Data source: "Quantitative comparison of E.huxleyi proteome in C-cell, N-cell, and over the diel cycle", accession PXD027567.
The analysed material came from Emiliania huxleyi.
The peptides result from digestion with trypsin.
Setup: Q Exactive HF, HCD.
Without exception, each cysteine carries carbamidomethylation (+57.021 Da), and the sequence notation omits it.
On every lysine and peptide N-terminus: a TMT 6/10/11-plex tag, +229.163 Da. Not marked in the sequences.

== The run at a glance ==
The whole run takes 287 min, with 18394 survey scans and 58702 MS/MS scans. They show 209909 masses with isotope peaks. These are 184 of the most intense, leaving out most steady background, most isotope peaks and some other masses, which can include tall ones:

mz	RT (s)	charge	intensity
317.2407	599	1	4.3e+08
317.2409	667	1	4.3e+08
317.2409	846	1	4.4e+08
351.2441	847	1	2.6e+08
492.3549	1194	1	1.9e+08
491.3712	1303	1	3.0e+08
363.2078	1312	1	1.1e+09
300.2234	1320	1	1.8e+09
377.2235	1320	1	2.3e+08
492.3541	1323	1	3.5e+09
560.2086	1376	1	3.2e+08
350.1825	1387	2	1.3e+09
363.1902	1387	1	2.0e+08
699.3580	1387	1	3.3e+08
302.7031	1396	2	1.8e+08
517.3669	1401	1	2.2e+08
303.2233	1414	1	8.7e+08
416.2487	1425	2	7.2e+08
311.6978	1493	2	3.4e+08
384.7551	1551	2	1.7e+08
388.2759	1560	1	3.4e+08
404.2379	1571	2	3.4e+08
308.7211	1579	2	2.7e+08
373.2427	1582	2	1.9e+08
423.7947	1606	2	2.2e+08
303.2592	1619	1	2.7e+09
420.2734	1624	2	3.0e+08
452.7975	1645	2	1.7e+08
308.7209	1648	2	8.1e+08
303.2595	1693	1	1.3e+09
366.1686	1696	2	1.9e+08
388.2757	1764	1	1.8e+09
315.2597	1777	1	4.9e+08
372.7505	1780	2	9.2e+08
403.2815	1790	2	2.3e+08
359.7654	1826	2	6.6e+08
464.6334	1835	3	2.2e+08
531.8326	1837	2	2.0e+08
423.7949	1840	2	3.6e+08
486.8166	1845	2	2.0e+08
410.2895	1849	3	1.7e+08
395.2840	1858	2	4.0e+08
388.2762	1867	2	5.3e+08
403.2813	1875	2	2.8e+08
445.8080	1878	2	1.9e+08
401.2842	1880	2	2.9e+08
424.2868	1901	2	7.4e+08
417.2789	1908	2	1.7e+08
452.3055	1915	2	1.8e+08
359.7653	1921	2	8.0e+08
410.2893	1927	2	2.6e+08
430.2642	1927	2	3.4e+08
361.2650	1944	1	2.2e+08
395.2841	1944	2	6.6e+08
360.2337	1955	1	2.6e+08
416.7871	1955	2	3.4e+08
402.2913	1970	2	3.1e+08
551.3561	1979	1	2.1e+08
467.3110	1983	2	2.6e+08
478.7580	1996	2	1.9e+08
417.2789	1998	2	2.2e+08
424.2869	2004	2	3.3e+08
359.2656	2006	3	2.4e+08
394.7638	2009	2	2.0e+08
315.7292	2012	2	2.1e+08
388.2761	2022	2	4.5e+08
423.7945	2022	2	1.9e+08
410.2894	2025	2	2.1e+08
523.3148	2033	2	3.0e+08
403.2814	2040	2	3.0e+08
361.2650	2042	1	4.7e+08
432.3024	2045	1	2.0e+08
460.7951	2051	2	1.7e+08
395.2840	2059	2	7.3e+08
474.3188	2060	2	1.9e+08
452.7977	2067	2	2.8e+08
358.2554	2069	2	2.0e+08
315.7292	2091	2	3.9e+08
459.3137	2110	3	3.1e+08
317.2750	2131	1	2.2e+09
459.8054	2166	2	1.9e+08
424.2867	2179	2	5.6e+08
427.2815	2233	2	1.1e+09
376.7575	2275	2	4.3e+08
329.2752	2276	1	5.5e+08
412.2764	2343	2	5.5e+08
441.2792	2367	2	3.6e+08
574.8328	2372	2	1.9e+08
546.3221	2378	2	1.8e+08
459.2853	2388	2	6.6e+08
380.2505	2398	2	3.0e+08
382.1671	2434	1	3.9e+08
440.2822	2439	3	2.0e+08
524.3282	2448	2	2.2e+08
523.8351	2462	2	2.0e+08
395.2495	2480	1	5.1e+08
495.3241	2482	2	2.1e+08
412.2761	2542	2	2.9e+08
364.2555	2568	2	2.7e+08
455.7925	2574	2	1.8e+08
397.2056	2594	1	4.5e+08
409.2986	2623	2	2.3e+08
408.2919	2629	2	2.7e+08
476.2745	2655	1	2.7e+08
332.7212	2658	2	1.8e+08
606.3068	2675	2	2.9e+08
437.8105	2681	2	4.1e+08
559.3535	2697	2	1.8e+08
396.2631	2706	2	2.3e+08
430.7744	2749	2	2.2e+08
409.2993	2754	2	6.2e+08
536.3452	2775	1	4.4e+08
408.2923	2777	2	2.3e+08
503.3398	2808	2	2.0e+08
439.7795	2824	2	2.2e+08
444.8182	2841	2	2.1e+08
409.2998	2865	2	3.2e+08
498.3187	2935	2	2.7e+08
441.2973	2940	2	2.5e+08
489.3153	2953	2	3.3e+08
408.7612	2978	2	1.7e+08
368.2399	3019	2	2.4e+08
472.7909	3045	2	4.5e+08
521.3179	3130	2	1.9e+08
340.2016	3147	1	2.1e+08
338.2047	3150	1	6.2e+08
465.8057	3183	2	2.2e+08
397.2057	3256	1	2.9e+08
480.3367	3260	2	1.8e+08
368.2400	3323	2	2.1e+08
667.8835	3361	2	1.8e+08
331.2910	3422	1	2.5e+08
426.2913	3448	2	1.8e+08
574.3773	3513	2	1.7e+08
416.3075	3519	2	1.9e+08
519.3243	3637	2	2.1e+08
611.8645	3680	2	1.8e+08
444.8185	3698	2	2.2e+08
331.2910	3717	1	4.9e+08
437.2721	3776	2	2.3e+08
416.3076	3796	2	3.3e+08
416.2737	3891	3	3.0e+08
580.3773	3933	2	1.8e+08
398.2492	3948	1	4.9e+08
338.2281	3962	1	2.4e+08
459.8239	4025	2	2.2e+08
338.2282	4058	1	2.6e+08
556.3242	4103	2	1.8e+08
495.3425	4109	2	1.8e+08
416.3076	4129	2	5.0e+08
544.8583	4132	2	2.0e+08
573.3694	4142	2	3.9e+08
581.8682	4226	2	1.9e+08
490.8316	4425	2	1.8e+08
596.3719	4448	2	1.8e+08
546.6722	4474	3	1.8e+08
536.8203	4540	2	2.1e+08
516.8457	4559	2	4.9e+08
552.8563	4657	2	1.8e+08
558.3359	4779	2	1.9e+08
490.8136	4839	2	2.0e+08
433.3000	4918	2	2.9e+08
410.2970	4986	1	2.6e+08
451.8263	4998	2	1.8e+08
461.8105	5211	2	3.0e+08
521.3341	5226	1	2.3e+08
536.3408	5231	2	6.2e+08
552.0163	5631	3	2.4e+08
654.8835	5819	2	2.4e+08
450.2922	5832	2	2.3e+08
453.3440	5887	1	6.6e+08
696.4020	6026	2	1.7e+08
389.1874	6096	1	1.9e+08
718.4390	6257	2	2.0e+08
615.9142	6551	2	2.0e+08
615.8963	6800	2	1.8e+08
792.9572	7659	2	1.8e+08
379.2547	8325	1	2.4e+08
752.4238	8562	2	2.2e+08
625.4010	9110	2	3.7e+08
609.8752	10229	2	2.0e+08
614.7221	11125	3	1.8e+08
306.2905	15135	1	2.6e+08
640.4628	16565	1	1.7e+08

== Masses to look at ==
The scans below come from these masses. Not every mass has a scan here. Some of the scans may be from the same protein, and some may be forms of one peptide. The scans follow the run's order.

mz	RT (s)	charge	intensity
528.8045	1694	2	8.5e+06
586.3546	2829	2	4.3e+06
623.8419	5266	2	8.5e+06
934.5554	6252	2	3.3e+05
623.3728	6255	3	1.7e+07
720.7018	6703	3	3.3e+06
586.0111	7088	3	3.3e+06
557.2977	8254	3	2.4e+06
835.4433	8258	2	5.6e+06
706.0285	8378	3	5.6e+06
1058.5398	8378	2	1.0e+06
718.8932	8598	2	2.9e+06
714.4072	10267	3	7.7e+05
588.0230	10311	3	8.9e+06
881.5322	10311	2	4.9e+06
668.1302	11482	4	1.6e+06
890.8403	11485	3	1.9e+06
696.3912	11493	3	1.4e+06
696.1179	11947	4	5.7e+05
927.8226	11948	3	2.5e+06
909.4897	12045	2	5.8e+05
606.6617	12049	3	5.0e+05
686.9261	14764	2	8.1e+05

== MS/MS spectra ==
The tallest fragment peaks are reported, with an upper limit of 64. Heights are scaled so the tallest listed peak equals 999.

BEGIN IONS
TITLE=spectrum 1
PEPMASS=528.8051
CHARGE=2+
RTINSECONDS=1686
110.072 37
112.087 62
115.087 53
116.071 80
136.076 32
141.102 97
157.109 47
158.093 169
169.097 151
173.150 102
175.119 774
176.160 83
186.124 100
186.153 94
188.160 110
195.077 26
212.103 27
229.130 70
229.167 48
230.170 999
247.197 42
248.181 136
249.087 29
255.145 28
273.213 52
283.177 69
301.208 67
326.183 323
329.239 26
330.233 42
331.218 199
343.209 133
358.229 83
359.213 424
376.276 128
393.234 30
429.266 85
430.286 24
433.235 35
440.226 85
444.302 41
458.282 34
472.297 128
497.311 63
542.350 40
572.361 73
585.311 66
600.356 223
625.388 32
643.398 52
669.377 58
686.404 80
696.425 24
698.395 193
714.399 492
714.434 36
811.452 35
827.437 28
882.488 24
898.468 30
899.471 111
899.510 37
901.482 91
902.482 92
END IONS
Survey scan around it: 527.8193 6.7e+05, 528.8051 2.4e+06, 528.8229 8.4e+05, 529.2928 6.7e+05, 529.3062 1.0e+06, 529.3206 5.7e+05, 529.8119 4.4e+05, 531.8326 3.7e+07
Peptide candidates:
1. ELGANPAR: 0.80
Explained peaks: 175.119: y1; 343.209: y3; 229.130: y4^2+; 585.311: y6; 698.395: y7; 359.213: b1; 472.297: b2; 600.356: b4; 714.399: b5; 811.452: b6; 882.488: b7; 157.109: y1-H2O; 158.093: y1-NH3; 326.183: y3-NH3; 440.226: y4-NH3; 331.218: a1; 444.302: a2; 572.361: a4; 686.404: a5; 141.102: int(PA-CO); 169.097: int(PA); 212.103: int(NP); 112.087: R-NH3 immonium; 230.170: tag ion

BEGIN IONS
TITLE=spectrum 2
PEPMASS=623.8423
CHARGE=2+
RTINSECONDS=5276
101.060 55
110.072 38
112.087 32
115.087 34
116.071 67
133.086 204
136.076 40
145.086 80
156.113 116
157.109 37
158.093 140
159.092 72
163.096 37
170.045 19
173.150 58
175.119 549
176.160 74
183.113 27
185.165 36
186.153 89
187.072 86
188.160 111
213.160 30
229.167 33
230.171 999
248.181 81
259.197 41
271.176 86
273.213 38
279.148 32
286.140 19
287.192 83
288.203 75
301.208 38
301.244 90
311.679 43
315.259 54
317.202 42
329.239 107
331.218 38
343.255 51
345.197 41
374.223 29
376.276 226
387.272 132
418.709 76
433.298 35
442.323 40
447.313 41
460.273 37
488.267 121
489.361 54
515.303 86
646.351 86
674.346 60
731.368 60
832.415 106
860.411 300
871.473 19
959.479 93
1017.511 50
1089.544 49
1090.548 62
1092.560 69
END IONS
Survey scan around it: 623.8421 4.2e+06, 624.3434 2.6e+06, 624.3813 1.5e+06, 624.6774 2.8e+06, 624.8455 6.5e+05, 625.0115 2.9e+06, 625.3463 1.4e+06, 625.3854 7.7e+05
Peptide candidates:
1. GSNWGEVIR: 0.99
Explained peaks: 175.119: y1; 288.203: y2; 387.272: y3; 287.192: b1; 374.223: b2; 488.267: b3; 674.346: b4; 731.368: b5; 860.411: b6; 959.479: b7; 157.109: y1-H2O; 158.093: y1-NH3; 271.176: y2-NH3; 259.197: a1; 460.273: a3; 646.351: a4; 832.415: a6; 286.140: int(GEV); 112.087: R-NH3 immonium; 159.092: W immonium; 230.171: tag ion

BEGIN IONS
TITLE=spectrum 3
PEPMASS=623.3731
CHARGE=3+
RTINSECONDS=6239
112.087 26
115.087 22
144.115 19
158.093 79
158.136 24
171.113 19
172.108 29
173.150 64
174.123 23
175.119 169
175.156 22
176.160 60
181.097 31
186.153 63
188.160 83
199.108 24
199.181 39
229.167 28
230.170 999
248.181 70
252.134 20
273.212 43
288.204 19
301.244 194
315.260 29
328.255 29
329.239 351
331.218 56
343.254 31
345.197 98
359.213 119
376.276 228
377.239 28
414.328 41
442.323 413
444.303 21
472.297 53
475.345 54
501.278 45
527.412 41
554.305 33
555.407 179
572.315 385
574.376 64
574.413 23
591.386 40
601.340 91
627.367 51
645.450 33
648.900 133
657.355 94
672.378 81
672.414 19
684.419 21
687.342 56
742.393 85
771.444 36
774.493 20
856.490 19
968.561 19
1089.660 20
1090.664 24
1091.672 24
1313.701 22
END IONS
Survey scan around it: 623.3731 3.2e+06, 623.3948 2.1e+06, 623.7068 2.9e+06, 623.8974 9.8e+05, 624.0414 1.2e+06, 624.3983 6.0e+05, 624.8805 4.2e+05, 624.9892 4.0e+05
Peptide candidates:
1. VLIPGKDDAPTAGR: 0.99
Explained peaks: 175.119: y1; 501.278: y5; 572.315: y6; 687.342: y7; 1313.701: y11; 657.355: y11^2+; 329.239: b1; 442.323: b2; 555.407: b3; 591.386: b7^2+; 648.900: b8^2+; 684.419: b9^2+; 158.093: y1-NH3; 554.305: y6-H2O; 301.244: a1; 414.328: a2; 527.412: a3; 171.113: int(PT-CO); 181.097: int(PT-H2O); 199.108: int(PT); 627.367: int(PGKD); 742.393: int(PGKDD); 112.087: R-NH3 immonium; 230.170: tag ion
Looks chimeric with: ELEAVVK, charge 2, m/z 623.40; its peaks: 376.276: y1; 472.297: b2; 475.345: y2; 574.413: y3; 601.340: b3; 645.450: y4; 672.378: b4; 771.444: b5; 774.493: y5

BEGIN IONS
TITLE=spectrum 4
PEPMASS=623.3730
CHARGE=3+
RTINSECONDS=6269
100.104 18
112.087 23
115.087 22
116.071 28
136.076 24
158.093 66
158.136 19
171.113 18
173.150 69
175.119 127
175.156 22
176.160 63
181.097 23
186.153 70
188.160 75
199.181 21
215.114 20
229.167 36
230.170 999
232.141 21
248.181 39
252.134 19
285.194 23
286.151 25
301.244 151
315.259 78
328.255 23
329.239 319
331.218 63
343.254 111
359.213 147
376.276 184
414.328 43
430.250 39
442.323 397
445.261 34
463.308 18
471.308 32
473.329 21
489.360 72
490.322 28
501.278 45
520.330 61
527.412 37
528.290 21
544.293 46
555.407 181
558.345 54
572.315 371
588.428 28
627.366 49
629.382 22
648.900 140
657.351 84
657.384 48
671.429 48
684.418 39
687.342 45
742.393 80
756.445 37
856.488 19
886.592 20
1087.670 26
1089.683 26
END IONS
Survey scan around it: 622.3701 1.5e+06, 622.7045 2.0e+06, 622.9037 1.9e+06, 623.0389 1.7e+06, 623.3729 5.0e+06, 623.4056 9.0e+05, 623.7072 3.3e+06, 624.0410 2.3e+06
The same precursor as scan 3. Shared peaks include that scan's b3, b8^2+, b9^2+, y1, y5, y6, y7 and y11^2+.
Peptide candidates:
1. VLIPGKDDAPTAGR: 0.99
Explained peaks: 175.119: y1; 232.141: y2; 501.278: y5; 572.315: y6; 687.342: y7; 657.351: y11^2+; 329.239: b1; 442.323: b2; 555.407: b3; 648.900: b8^2+; 684.418: b9^2+; 158.093: y1-NH3; 215.114: y2-NH3; 286.151: y3-NH3; 301.244: a1; 414.328: a2; 527.412: a3; 627.366: int(PGKD); 742.393: int(PGKDD); 112.087: R-NH3 immonium; 230.170: tag ion

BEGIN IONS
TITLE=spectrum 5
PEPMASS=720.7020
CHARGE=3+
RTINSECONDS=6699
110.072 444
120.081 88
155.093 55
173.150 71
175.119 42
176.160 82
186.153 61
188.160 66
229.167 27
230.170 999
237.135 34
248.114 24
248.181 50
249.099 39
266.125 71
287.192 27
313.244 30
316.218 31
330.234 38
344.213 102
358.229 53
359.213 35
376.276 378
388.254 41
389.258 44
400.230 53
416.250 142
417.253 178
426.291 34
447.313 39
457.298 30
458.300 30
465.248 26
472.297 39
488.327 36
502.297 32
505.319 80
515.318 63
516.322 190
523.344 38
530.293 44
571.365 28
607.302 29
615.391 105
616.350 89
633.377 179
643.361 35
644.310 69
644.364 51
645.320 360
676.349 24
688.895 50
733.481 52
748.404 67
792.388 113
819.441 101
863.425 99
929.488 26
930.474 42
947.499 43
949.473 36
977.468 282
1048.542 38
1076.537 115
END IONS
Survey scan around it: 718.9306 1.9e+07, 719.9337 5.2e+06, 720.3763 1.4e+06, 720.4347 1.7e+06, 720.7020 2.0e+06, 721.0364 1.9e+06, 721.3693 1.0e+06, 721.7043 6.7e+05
Peptide candidates:
1. NWDFANVHQADQEK: 0.99
Explained peaks: 376.276: y1; 505.319: y2; 633.377: y3; 748.404: y4; 819.441: y5; 947.499: y6; 344.213: b1; 530.293: b2; 645.320: b3; 792.388: b4; 863.425: b5; 977.468: b6; 1076.537: b7; 607.302: b8^2+; 616.350: y3-NH3; 929.488: y6-H2O; 930.474: y6-NH3; 465.248: y6-H2O^2+; 676.349: y10-NH3^2+; 316.218: a1; 502.297: a2; 949.473: a6; 1048.542: a7; 237.135: int(VH); 266.125: int(HQ); 110.072: H immonium; 120.081: F immonium; 230.170: tag ion

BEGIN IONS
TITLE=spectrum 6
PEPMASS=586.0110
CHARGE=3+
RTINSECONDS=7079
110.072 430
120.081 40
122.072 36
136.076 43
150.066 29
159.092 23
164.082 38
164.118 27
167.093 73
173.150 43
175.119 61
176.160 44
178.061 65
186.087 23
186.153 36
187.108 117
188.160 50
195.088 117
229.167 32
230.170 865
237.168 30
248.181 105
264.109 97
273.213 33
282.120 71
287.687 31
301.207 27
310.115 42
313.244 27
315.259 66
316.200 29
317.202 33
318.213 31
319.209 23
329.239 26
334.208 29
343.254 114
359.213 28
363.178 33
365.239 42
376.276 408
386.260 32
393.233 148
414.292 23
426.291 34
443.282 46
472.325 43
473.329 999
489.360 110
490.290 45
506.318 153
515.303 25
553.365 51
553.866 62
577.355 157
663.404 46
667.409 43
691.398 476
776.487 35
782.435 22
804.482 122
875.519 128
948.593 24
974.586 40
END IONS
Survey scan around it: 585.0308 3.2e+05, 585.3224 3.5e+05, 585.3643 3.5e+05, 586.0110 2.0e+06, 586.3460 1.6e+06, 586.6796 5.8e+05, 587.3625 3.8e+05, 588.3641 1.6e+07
Peptide candidates:
1. YLANLAVN[Deamidated]GHPK: 0.99
Explained peaks: 376.276: y1; 473.329: y2; 237.168: y2^2+; 667.409: y4; 334.208: y4^2+; 782.435: y5; 393.233: b1; 506.318: b2; 577.355: b3; 691.398: b4; 804.482: b5; 875.519: b6; 974.586: b7; 365.239: a1; 663.404: a4; 776.487: a5; 167.093: int(GH-CO); 186.087: int(AN); 195.088: int(GH); 310.115: int(N[Deamidated]GH); 110.072: H immonium; 136.076: Y immonium; 230.170: tag ion

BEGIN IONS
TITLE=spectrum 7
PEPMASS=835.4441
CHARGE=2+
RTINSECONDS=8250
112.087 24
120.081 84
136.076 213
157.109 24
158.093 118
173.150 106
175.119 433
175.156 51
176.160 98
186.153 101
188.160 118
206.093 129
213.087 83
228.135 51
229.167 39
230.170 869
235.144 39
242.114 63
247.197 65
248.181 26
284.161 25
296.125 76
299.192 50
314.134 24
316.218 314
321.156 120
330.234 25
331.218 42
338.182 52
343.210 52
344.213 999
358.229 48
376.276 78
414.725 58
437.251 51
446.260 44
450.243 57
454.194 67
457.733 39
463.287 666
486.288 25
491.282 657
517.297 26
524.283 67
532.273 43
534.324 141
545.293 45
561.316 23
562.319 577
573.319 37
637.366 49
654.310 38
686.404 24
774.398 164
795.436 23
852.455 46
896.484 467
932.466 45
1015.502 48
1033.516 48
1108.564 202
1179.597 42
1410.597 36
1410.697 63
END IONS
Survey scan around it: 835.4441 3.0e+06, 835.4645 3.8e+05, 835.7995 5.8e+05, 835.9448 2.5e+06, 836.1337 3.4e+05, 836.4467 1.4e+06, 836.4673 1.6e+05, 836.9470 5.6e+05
Peptide candidates:
1. NFAPDTGTLSVYR: 0.99
Explained peaks: 175.119: y1; 338.182: y2; 437.251: y3; 524.283: y4; 637.366: y5; 795.436: y7; 896.484: y8; 1108.564: y10; 1179.597: y11; 344.213: b1; 491.282: b2; 562.319: b3; 774.398: b5; 932.466: b7; 1033.516: b8; 157.109: y1-H2O; 158.093: y1-NH3; 321.156: y2-NH3; 545.293: b3-NH3; 1015.502: b8-H2O; 316.218: a1; 463.287: a2; 534.324: a3; 213.087: int(PD); 296.125: int(PDT-H2O); 314.134: int(PDT); 112.087: R-NH3 immonium; 120.081: F immonium; 136.076: Y immonium; 230.170: tag ion

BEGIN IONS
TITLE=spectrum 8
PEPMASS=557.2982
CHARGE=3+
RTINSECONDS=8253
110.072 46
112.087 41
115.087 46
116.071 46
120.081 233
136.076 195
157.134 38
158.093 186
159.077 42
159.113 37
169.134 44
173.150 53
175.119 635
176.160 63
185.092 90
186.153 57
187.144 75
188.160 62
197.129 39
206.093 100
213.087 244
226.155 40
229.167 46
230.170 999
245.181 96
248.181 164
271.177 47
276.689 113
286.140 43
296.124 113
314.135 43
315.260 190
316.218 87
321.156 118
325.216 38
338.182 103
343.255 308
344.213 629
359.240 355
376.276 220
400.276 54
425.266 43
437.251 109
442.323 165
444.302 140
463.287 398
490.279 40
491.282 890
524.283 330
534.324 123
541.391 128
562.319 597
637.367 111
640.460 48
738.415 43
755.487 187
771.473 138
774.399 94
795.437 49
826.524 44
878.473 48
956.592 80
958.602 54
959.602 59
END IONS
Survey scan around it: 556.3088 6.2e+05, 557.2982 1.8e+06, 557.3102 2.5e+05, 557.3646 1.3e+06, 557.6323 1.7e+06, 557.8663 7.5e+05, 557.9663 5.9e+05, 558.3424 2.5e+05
Same neutral mass as scan 7, in a different charge state and at about the same time. The peaks in common include scan 7's b3, b5, y1, y2, y3, y4, y5 and y7.
Peptide candidates:
1. NFAPDTGTLSVYR: 0.99
Explained peaks: 175.119: y1; 338.182: y2; 437.251: y3; 524.283: y4; 637.367: y5; 738.415: y6; 795.437: y7; 344.213: b1; 491.282: b2; 562.319: b3; 774.399: b5; 158.093: y1-NH3; 321.156: y2-NH3; 878.473: y8-H2O; 316.218: a1; 463.287: a2; 534.324: a3; 159.077: int(TG); 185.092: int(PD-CO); 213.087: int(PD); 296.124: int(PDT-H2O); 314.135: int(PDT); 112.087: R-NH3 immonium; 120.081: F immonium; 136.076: Y immonium; 230.170: tag ion
Looks chimeric with: IVVVDAIR, charge 2, m/z 557.36; its peaks: 359.240: y3; 442.323: b2; 541.391: b3; 640.460: b4; 755.487: b5; 771.473: y7; 826.524: b6

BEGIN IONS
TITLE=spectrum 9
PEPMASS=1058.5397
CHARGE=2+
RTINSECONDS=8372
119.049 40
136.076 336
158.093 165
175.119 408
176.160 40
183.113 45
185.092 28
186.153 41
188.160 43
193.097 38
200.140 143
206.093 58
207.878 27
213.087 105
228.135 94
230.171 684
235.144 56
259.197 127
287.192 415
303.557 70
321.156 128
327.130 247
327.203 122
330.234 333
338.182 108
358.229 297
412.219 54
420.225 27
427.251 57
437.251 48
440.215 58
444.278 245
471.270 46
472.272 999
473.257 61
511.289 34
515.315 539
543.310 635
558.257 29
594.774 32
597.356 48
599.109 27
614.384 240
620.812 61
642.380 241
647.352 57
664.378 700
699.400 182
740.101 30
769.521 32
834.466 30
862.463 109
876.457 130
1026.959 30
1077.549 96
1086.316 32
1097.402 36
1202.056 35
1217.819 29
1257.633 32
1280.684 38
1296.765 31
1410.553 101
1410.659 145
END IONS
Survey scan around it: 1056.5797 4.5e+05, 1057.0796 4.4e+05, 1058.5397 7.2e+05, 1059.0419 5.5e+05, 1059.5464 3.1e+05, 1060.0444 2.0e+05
Peptide candidates:
1. GANAVGYTNYPDNLVYR: 0.99
Explained peaks: 175.119: y1; 338.182: y2; 437.251: y3; 664.378: y5; 876.457: y7; 287.192: b1; 358.229: b2; 472.272: b3; 543.310: b4; 642.380: b5; 699.400: b6; 862.463: b7; 1077.549: b9; 158.093: y1-NH3; 321.156: y2-NH3; 420.225: y3-NH3; 647.352: y5-NH3; 259.197: a1; 330.234: a2; 444.278: a3; 515.315: a4; 614.384: a5; 834.466: a7; 185.092: int(PD-CO); 200.140: int(NL-CO); 213.087: int(PD); 228.135: int(NL); 327.130: int(PDN); 327.203: int(NLV); 440.215: int(PDNL); 136.076: Y immonium; 230.171: tag ion

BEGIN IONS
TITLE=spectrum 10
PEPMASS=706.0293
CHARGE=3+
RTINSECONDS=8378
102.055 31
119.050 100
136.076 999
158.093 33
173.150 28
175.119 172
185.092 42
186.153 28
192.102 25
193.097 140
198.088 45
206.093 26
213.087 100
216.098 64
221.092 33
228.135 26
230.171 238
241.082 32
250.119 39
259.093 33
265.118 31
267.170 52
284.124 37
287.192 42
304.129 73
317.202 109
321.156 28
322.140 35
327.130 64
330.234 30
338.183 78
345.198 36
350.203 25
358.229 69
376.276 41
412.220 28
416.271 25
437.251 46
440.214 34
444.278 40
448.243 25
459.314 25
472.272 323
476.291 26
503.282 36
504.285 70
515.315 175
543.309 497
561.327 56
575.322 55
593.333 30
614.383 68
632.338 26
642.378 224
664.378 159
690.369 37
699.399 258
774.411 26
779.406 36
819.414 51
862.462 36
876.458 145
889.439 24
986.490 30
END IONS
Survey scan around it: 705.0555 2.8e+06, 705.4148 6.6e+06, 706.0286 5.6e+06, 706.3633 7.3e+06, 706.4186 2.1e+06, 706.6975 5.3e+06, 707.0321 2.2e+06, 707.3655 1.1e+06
Same neutral mass as scan 9, at another charge and at about the same time. The peaks in common include that scan's b5, b6, b7, y1, y2, y3, y5 and y7.
Peptide candidates:
1. GANAVGYTNYPDNLVYR: 0.99
Explained peaks: 175.119: y1; 338.183: y2; 437.251: y3; 664.378: y5; 779.406: y6; 876.458: y7; 287.192: b1; 358.229: b2; 472.272: b3; 543.309: b4; 642.378: b5; 699.399: b6; 862.462: b7; 158.093: y1-NH3; 321.156: y2-NH3; 330.234: a2; 444.278: a3; 515.315: a4; 614.383: a5; 185.092: int(PD-CO); 193.097: int(GY-CO); 198.088: int(TN-H2O); 213.087: int(PD); 216.098: int(TN); 221.092: int(GY); 228.135: int(NL); 265.118: int(YT); 304.129: int(GYT-H2O); 322.140: int(GYT); 327.130: int(PDN); 440.214: int(PDNL); 136.076: Y immonium; 230.171: tag ion

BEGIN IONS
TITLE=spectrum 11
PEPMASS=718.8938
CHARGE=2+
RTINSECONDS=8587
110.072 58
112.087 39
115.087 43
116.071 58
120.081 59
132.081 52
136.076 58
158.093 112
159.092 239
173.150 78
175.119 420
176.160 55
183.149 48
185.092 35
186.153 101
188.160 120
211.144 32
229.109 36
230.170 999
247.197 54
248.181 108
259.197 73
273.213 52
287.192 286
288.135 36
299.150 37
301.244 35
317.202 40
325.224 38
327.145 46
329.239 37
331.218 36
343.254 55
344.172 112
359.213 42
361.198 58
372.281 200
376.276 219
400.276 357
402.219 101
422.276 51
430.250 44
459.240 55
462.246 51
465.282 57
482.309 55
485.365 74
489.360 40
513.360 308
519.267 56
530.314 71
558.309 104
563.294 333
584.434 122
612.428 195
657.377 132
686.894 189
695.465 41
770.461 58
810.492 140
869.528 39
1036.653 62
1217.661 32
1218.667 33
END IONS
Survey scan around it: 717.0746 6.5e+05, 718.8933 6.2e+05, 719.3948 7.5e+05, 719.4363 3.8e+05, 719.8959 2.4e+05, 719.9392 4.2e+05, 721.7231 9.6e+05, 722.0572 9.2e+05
Peptide candidates:
1. GLLVM[Oxidation]DTTWR: 0.99
Explained peaks: 175.119: y1; 361.198: y2; 462.246: y3; 563.294: y4; 287.192: b1; 400.276: b2; 513.360: b3; 612.428: b4; 158.093: y1-NH3; 344.172: y2-NH3; 695.465: b5-CH4SO; 810.492: b6-CH4SO; 259.197: a1; 372.281: a2; 485.365: a3; 584.434: a4; 686.894: parent-CH4SO^2+; 288.135: int(TW); 112.087: R-NH3 immonium; 159.092: W immonium; 230.170: tag ion
Looks chimeric with: GDGVVLVSPPLR, charge 2, m/z 719.44; its peaks: 402.219: b2; 459.240: b3; 482.309: y4; 558.309: b4; 657.377: b5; 770.461: b6; 869.528: b7; 1036.653: y10

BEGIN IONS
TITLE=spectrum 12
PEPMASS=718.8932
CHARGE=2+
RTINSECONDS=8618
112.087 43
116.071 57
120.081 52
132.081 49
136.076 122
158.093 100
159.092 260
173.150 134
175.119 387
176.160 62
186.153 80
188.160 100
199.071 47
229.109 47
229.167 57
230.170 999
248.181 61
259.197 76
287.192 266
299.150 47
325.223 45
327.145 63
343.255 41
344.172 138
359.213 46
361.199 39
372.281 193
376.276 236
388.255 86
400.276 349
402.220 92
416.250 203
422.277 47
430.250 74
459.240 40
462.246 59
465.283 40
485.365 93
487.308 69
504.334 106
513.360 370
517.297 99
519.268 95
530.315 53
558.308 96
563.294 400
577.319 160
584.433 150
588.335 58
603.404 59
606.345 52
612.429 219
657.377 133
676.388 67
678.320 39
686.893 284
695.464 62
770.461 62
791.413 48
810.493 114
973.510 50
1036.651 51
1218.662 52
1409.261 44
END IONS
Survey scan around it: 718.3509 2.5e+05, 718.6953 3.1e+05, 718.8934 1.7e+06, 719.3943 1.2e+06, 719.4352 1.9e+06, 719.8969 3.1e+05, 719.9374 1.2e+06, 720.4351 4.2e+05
The same precursor as scan 11. The peaks in common include that scan's b1, b2, b3, b4, y1, y2, y3 and y4.
Peptide candidates:
1. GLLVM[Oxidation]DTTWR: 0.99
Explained peaks: 175.119: y1; 361.199: y2; 462.246: y3; 563.294: y4; 678.320: y5; 287.192: b1; 400.276: b2; 513.360: b3; 612.429: b4; 158.093: y1-NH3; 344.172: y2-NH3; 973.510: y8-CH4SO; 695.464: b5-CH4SO; 810.493: b6-CH4SO; 259.197: a1; 372.281: a2; 485.365: a3; 584.433: a4; 686.893: parent-CH4SO^2+; 112.087: R-NH3 immonium; 159.092: W immonium; 230.170: tag ion
Looks chimeric with: GDGVVLVSPPLR, charge 2, m/z 719.44; its peaks: 402.220: b2; 459.240: b3; 558.308: b4; 657.377: b5; 770.461: b6; 1036.651: y10

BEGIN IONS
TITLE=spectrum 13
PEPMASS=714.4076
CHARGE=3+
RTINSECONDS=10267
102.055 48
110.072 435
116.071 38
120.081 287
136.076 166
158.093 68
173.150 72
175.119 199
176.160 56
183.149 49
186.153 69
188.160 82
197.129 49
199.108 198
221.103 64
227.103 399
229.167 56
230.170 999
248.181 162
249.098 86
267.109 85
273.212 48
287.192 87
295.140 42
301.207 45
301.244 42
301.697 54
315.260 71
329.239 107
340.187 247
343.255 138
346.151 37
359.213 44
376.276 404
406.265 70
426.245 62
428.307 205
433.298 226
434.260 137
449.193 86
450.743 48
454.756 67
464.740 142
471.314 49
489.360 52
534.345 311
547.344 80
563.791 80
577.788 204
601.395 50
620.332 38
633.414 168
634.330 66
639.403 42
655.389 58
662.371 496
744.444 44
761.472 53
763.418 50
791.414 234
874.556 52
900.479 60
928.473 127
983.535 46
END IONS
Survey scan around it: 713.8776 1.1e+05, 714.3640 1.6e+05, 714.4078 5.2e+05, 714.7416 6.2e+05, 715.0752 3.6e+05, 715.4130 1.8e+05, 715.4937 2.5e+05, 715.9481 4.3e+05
Peptide candidates:
1. GFIDEHPELLQVTGK: 0.99
Explained peaks: 376.276: y1; 433.298: y2; 534.345: y3; 633.414: y4; 761.472: y5; 874.556: y6; 287.192: b1; 434.260: b2; 547.344: b3; 662.371: b4; 791.414: b5; 928.473: b6; 464.740: b6^2+; 577.788: b8^2+; 634.330: b9^2+; 744.444: y5-NH3; 406.265: a2; 763.418: a5; 900.479: a6; 199.108: int(PE-CO); 227.103: int(PE); 249.098: int(EH-H2O); 267.109: int(EH); 340.187: int(PEL); 102.055: E immonium; 110.072: H immonium; 120.081: F immonium; 230.170: tag ion

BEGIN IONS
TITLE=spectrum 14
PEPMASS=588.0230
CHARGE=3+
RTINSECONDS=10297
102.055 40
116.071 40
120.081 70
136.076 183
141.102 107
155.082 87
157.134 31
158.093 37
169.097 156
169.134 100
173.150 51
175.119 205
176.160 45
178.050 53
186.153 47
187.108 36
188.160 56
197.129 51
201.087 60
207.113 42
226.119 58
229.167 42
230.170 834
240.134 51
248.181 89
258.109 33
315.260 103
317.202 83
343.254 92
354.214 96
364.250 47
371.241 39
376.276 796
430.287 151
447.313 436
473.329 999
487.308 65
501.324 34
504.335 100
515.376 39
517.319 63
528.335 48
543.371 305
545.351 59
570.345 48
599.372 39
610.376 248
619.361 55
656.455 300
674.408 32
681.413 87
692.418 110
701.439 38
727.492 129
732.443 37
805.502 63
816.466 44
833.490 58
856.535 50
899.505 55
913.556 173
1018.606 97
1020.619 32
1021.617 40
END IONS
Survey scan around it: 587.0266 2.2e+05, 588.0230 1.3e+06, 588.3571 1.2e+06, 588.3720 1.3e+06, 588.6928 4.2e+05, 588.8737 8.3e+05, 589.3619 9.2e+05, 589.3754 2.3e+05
Peptide candidates:
1. SLLLAEGPAAYAK: 0.99
Explained peaks: 376.276: y1; 447.313: y2; 610.376: y3; 681.413: y4; 317.202: b1; 430.287: b2; 543.371: b3; 656.455: b4; 727.492: b5; 856.535: b6; 913.556: b7; 515.376: a3; 226.119: int(GPA); 240.134: int(PAA); 258.109: int(AEG); 102.055: E immonium; 136.076: Y immonium; 230.170: tag ion

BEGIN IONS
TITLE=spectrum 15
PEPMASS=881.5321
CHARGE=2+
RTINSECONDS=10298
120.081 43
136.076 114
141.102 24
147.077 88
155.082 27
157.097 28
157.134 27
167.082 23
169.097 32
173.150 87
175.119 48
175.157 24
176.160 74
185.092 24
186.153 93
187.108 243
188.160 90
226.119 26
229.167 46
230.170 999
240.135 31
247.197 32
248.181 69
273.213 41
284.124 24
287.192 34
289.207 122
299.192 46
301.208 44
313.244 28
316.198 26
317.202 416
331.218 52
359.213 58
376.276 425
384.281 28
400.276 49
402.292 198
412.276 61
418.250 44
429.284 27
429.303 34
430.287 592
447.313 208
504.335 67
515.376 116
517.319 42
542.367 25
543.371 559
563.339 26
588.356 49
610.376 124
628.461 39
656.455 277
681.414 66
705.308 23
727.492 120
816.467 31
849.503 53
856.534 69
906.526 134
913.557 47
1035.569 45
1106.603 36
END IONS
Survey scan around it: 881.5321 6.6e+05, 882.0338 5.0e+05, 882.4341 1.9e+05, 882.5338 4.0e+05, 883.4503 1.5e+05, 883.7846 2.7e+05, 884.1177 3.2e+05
Same neutral mass as scan 14, at another charge and at about the same time. The peaks in common include scan 14's b4, b5, b6, b7, y1, y2, y3 and y4.
Peptide candidates:
1. SLLLAEGPAAYAK: 0.99
Explained peaks: 376.276: y1; 447.313: y2; 610.376: y3; 681.414: y4; 849.503: y6; 906.526: y7; 1035.569: y8; 1106.603: y9; 317.202: b1; 430.287: b2; 543.371: b3; 656.455: b4; 727.492: b5; 856.534: b6; 913.557: b7; 429.303: y2-H2O; 412.276: b2-H2O; 289.207: a1; 402.292: a2; 515.376: a3; 628.461: a4; 141.102: int(PA-CO); 155.082: int(GP); 169.097: int(PA); 226.119: int(GPA); 240.135: int(PAA); 284.124: int(EGP); 136.076: Y immonium; 230.170: tag ion

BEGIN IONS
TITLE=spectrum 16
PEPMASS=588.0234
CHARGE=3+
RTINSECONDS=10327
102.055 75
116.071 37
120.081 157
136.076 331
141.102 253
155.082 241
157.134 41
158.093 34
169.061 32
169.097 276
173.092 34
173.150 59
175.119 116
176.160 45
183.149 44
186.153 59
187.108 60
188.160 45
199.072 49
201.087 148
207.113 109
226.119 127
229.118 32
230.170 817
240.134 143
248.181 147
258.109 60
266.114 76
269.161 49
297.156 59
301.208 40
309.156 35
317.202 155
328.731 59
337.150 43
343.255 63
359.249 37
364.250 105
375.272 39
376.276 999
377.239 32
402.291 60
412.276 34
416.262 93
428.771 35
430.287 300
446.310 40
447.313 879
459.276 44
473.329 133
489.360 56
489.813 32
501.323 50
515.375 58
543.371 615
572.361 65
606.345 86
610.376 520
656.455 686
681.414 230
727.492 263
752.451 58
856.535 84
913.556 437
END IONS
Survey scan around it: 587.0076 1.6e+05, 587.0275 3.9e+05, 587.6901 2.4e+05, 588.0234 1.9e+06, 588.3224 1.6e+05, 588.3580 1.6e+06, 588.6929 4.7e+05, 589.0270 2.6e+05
Same precursor as scan 14. Recurring here: scan 14's b4, b5, b6, b7, y1, y2, y3 and y4.
Peptide candidates:
1. SLLLAEGPAAYAK: 0.99
Explained peaks: 376.276: y1; 447.313: y2; 610.376: y3; 681.414: y4; 752.451: y5; 317.202: b1; 430.287: b2; 543.371: b3; 656.455: b4; 727.492: b5; 856.535: b6; 913.556: b7; 359.249: y1-NH3; 412.276: b2-H2O; 402.291: a2; 515.375: a3; 141.102: int(PA-CO); 155.082: int(GP); 169.097: int(PA); 173.092: int(AE-CO); 201.087: int(AE); 226.119: int(GPA); 240.134: int(PAA); 258.109: int(AEG); 297.156: int(GPAA); 102.055: E immonium; 136.076: Y immonium; 230.170: tag ion

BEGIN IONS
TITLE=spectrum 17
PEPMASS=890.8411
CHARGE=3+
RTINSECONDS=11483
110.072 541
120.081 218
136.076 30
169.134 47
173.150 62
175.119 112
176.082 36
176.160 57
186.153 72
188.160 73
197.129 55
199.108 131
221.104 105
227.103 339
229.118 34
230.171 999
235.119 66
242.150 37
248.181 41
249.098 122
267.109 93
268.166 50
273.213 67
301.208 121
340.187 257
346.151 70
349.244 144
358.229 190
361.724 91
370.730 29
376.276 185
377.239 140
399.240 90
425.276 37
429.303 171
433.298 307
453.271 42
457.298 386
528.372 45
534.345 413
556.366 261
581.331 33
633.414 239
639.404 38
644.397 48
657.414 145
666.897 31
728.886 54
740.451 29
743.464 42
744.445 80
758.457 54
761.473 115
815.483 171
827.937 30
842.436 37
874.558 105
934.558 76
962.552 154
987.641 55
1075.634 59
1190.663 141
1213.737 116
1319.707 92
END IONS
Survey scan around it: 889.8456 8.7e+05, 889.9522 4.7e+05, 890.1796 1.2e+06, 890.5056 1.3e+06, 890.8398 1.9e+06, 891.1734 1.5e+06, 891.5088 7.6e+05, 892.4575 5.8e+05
Peptide candidates:
1. AGVVTTGFIDEHPELLQVTGK with an M+1 precursor: 0.99
Explained peaks: 376.276: y1; 433.298: y2; 534.345: y3; 633.414: y4; 761.473: y5; 874.558: y6; 987.641: y7; 1213.737: y9; 301.208: b1; 358.229: b2; 457.298: b3; 556.366: b4; 657.414: b5; 758.457: b6; 815.483: b7; 962.552: b8; 1075.634: b9; 1190.663: b10; 1319.707: b11; 728.886: b12^2+; 743.464: y5-H2O; 744.445: y5-NH3; 666.897: y10-H2O^2+; 639.404: b5-H2O; 740.451: b6-H2O; 273.213: a1; 429.303: a3; 528.372: a4; 934.558: a8; 199.108: int(PE-CO); 227.103: int(PE); 229.118: int(ID); 235.119: int(HP); 242.150: int(LQ); 249.098: int(EH-H2O); 267.109: int(EH); 340.187: int(PEL); 453.271: int(PELL); 581.331: int(PELLQ); 110.072: H immonium; 120.081: F immonium; 230.171: tag ion

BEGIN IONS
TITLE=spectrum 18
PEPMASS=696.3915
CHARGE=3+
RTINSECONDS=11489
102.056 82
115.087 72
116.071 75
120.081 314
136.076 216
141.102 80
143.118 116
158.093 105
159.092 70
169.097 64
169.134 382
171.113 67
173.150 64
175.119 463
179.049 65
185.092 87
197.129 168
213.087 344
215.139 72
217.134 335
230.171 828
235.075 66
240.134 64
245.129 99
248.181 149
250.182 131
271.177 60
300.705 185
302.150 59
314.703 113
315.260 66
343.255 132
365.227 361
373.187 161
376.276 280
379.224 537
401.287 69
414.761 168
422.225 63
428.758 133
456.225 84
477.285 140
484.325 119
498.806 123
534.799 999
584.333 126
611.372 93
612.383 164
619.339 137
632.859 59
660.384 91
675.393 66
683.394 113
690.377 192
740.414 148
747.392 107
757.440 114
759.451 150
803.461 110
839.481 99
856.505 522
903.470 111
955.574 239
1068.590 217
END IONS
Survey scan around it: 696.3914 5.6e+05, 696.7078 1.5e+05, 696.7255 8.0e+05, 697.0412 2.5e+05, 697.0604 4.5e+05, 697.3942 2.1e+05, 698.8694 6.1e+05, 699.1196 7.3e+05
Peptide candidates:
1. LREEVPDVPFQM[Oxidation]LLR: 0.99
Explained peaks: 175.119: y1; 401.287: y3; 343.255: b1; 250.182: b2^2+; 314.703: b3^2+; 757.440: b4; 379.224: b4^2+; 856.505: b5; 428.758: b5^2+; 477.285: b6^2+; 1068.590: b7; 534.799: b7^2+; 584.333: b8^2+; 632.859: b9^2+; 158.093: y1-NH3; 271.177: y2-NH3; 484.325: y4-CH4SO; 612.383: y5-CH4SO; 759.451: y6-CH4SO; 903.470: y7-NH3; 955.574: y8-CH4SO; 611.372: b3-NH3; 740.414: b4-NH3; 839.481: b5-NH3; 315.260: a1; 169.134: int(VP-CO); 185.092: int(PD-CO); 197.129: int(VP); 213.087: int(PD); 217.134: int(PF-CO); 245.129: int(PF); 373.187: int(PFQ); 102.056: E immonium; 120.081: F immonium; 230.171: tag ion

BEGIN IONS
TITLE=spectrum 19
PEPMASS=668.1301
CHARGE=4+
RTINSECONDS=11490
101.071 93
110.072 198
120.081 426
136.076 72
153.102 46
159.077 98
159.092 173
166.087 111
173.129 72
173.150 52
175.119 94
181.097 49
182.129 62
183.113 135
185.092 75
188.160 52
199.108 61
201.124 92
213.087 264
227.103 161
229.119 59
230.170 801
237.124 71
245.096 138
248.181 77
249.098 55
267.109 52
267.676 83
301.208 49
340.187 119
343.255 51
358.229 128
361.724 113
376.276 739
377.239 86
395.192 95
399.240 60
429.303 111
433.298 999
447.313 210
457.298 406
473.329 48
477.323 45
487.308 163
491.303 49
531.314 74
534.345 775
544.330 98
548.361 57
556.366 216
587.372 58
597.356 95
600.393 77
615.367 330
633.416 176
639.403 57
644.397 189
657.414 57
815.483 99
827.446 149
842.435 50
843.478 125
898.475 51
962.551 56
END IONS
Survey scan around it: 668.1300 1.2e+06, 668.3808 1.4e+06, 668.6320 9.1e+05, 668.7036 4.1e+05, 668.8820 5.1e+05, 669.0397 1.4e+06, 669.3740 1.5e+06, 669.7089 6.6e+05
Compared with scan 13, this peptide measures about 528.29 Da heavier. Shared peaks include scan 13's y1, y2, y3 and y4. Moved by the same mass, divided by the ion's charge: scan 13's b1 to 815.483 (b7 here), b2 to 962.551 (b8 here), b9^2+ to 898.475 (b15^2+ here).
Peptide candidates:
1. AGVVTTGFIDEHPELLQVTGK: 0.99
Explained peaks: 376.276: y1; 433.298: y2; 534.345: y3; 267.676: y3^2+; 633.416: y4; 301.208: b1; 358.229: b2; 457.298: b3; 556.366: b4; 657.414: b5; 815.483: b7; 962.551: b8; 898.475: b15^2+; 639.403: b5-H2O; 429.303: a3; 159.077: int(TG); 173.129: int(VT-CO); 183.113: int(VT-H2O); 199.108: int(PE-CO); 201.124: int(VT); 227.103: int(PE); 229.119: int(ID); 249.098: int(EH-H2O); 267.109: int(EH); 340.187: int(PEL); 101.071: Q immonium; 110.072: H immonium; 120.081: F immonium; 230.170: tag ion

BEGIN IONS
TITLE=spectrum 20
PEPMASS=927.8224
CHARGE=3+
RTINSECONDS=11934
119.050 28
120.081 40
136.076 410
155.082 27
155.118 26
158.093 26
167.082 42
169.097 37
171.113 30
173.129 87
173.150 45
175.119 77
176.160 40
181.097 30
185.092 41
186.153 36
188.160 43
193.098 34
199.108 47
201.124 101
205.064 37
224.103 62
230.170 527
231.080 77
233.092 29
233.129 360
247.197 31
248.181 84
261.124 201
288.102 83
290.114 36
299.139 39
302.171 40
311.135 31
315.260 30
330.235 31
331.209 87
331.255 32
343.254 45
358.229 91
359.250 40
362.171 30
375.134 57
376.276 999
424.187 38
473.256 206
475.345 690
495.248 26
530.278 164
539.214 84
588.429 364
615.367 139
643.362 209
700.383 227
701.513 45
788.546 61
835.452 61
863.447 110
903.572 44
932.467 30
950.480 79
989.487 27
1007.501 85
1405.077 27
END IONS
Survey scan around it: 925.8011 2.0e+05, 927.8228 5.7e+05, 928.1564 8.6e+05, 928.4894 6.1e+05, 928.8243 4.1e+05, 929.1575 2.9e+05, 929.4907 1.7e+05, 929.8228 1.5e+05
Peptide candidates:
1. QDGIGYSGM[Oxidation]TVTPYYDSLLVK: 0.99
Explained peaks: 376.276: y1; 475.345: y2; 588.429: y3; 701.513: y4; 788.546: y5; 903.572: y6; 358.229: b1; 473.256: b2; 530.278: b3; 643.362: b4; 700.383: b5; 863.447: b6; 950.480: b7; 1007.501: b8; 359.250: y1-NH3; 932.467: b7-H2O; 989.487: b8-H2O; 330.235: a1; 615.367: a4; 835.452: a6; 171.113: int(GI); 173.129: int(TV-CO); 181.097: int(TP-H2O); 199.108: int(TP); 201.124: int(TV); 205.064: int(GM[Oxidation]); 233.129: int(PY-CO); 261.124: int(PY); 302.171: int(TVT); 362.171: int(TPY); 424.187: int(PYY); 539.214: int(PYYD); 136.076: Y immonium; 230.170: tag ion

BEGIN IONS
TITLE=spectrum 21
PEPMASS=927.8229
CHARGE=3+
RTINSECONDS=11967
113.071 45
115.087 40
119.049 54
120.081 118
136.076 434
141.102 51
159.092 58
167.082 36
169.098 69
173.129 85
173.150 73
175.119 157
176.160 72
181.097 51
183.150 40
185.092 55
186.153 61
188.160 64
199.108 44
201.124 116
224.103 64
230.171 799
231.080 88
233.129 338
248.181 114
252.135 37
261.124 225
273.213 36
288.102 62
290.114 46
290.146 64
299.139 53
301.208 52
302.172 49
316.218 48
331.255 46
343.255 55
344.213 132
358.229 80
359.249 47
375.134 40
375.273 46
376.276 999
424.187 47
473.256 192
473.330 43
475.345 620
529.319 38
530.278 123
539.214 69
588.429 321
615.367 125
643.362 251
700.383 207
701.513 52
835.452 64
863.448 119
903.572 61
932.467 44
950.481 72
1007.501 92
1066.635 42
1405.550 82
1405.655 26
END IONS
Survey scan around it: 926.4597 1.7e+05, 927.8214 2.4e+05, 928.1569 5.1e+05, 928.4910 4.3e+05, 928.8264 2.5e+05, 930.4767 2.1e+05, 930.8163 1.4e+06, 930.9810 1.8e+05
The same precursor as scan 20. Recurring here: scan 20's b6, b7, b8, y1, y2, y3, y4 and y6.
Peptide candidates:
1. QDGIGYSGM[Oxidation]TVTPYYDSLLVK: 0.99
Explained peaks: 376.276: y1; 475.345: y2; 588.429: y3; 701.513: y4; 903.572: y6; 1066.635: y7; 358.229: b1; 473.256: b2; 530.278: b3; 643.362: b4; 700.383: b5; 863.448: b6; 950.481: b7; 1007.501: b8; 359.249: y1-NH3; 932.467: b7-H2O; 615.367: a4; 835.452: a6; 173.129: int(TV-CO); 181.097: int(TP-H2O); 199.108: int(TP); 201.124: int(TV); 233.129: int(PY-CO); 261.124: int(PY); 302.172: int(TVT); 424.187: int(PYY); 539.214: int(PYYD); 136.076: Y immonium; 230.171: tag ion

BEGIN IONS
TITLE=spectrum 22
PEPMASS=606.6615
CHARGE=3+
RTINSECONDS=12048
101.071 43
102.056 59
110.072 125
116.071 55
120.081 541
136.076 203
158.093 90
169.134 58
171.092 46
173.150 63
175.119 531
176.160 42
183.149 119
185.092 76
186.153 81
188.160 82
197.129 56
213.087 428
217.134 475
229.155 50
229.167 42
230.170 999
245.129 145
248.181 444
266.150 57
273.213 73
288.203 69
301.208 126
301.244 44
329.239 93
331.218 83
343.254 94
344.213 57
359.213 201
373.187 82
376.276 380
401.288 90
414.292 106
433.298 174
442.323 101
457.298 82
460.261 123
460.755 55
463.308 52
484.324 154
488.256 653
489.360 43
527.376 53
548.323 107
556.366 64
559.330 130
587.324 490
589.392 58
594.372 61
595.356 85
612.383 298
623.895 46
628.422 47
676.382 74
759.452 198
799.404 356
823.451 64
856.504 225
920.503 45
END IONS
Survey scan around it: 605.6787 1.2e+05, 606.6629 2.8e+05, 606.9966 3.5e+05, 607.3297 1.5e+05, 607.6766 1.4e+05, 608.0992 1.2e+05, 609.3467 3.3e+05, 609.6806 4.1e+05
Compared with scan 18, the neutral mass is about 269.19 Da lighter. Recurring here: that scan's y1 and y3. Moved by the same mass: scan 18's b4 to 488.256 (b2 here), b5 to 587.324 (b3 here), b7 to 799.404 (b5 here).
Peptide candidates:
1. EEVPDVPFQM[Oxidation]LLR: 0.99
Explained peaks: 175.119: y1; 288.203: y2; 401.288: y3; 548.323: y4; 676.382: y5; 823.451: y6; 920.503: y7; 460.755: y7^2+; 359.213: b1; 488.256: b2; 587.324: b3; 799.404: b5; 158.093: y1-NH3; 484.324: y4-CH4SO; 266.150: y4-NH3^2+; 612.383: y5-CH4SO; 759.452: y6-CH4SO; 856.504: y7-CH4SO; 331.218: a1; 460.261: a2; 559.330: a3; 373.187: int(PFQ); 101.071: Q immonium; 102.056: E immonium; 120.081: F immonium; 230.170: tag ion

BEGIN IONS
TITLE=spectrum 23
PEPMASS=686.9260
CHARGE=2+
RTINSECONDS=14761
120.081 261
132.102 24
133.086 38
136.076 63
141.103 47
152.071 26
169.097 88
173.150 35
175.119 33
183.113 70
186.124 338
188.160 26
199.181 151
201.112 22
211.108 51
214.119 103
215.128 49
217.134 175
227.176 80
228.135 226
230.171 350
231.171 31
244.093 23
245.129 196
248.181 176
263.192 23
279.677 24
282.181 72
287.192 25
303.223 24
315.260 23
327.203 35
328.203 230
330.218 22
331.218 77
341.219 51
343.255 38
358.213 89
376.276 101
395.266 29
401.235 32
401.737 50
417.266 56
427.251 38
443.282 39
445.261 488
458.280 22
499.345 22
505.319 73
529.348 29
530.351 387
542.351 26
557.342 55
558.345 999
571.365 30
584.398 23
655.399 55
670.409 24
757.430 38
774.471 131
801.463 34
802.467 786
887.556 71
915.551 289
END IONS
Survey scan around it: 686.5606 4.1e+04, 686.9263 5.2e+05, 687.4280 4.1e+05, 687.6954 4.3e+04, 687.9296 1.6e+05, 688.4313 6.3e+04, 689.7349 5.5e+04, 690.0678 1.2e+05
Peptide candidates:
1. TNIPFLLNVL: 0.99
Explained peaks: 132.102: y1; 231.171: y2; 331.218: b1; 445.261: b2; 558.345: b3; 655.399: b4; 802.467: b5; 915.551: b6; 327.203: y3-H2O; 427.251: b2-H2O; 303.223: a1; 417.266: a2; 530.351: a3; 774.471: a5; 887.556: a6; 186.124: int(NV-CO); 199.181: int(LL-CO); 214.119: int(NV); 217.134: int(PF-CO); 227.176: int(LL); 228.135: int(NI); 245.129: int(PF); 341.219: int(LLN); 358.213: int(IPF); 120.081: F immonium; 230.171: tag ion

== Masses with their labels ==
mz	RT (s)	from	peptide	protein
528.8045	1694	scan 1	ELGANPAR (uncertain)	pyruvate carboxylase (A0A7S3SBE0), if the peptide is right
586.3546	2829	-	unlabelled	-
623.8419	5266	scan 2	GSNWGEVIR	pyruvate carboxylase (A0A7S3SBE0)
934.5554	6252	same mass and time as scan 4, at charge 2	VLIPGKDDAPTAGR	pyruvate carboxylase (A0A7S3SBE0)
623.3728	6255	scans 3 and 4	VLIPGKDDAPTAGR	pyruvate carboxylase (A0A7S3SBE0)
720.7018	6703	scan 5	NWDFANVHQADQEK	pyruvate carboxylase (A0A7S3SBE0)
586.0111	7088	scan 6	YLANLAVN[Deamidated]GHPK	pyruvate carboxylase (A0A7S3SBE0)
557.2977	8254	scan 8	NFAPDTGTLSVYR	pyruvate carboxylase (A0A7S3SBE0)
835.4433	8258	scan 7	NFAPDTGTLSVYR	pyruvate carboxylase (A0A7S3SBE0)
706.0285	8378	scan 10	GANAVGYTNYPDNLVYR	pyruvate carboxylase (A0A7S3SBE0)
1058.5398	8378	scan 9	GANAVGYTNYPDNLVYR	pyruvate carboxylase (A0A7S3SBE0)
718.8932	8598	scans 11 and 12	GLLVM[Oxidation]DTTWR	pyruvate carboxylase (A0A7S3SBE0)
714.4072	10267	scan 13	GFIDEHPELLQVTGK	pyruvate carboxylase (A0A7S3SBE0)
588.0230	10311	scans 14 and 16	SLLLAEGPAAYAK	pyruvate carboxylase (A0A7S3SBE0)
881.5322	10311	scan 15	SLLLAEGPAAYAK	pyruvate carboxylase (A0A7S3SBE0)
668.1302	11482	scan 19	AGVVTTGFIDEHPELLQVTGK	pyruvate carboxylase (A0A7S3SBE0)
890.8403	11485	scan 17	AGVVTTGFIDEHPELLQVTGK with an M+1 precursor	pyruvate carboxylase (A0A7S3SBE0)
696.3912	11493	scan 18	LREEVPDVPFQM[Oxidation]LLR	pyruvate carboxylase (A0A7S3SBE0)
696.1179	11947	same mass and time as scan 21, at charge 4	QDGIGYSGM[Oxidation]TVTPYYDSLLVK	pyruvate carboxylase (A0A7S3SBE0)
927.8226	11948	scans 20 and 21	QDGIGYSGM[Oxidation]TVTPYYDSLLVK	pyruvate carboxylase (A0A7S3SBE0)
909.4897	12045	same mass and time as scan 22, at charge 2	EEVPDVPFQM[Oxidation]LLR	pyruvate carboxylase (A0A7S3SBE0)
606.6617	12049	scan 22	EEVPDVPFQM[Oxidation]LLR	pyruvate carboxylase (A0A7S3SBE0)
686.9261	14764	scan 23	TNIPFLLNVL	pyruvate carboxylase (A0A7S3SBE0)

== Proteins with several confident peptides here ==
- Scans 2, 3, 4, 5, 6, 7, 8, 9, 10, 11, 12, 13, 14, 15, 16, 17, 18, 19, 20, 21, 22 and 23: 14 peptides of pyruvate carboxylase (EHUX00137_LOCUS17370, A0A7S3SBE0). These scans cover residues 451-463, 472-492, 497-505, 521-530, 537-571, 581-592, 614-627, 634-646, 653-662 and 721-752 of its 1297 residues. Scan 1 may belong here too.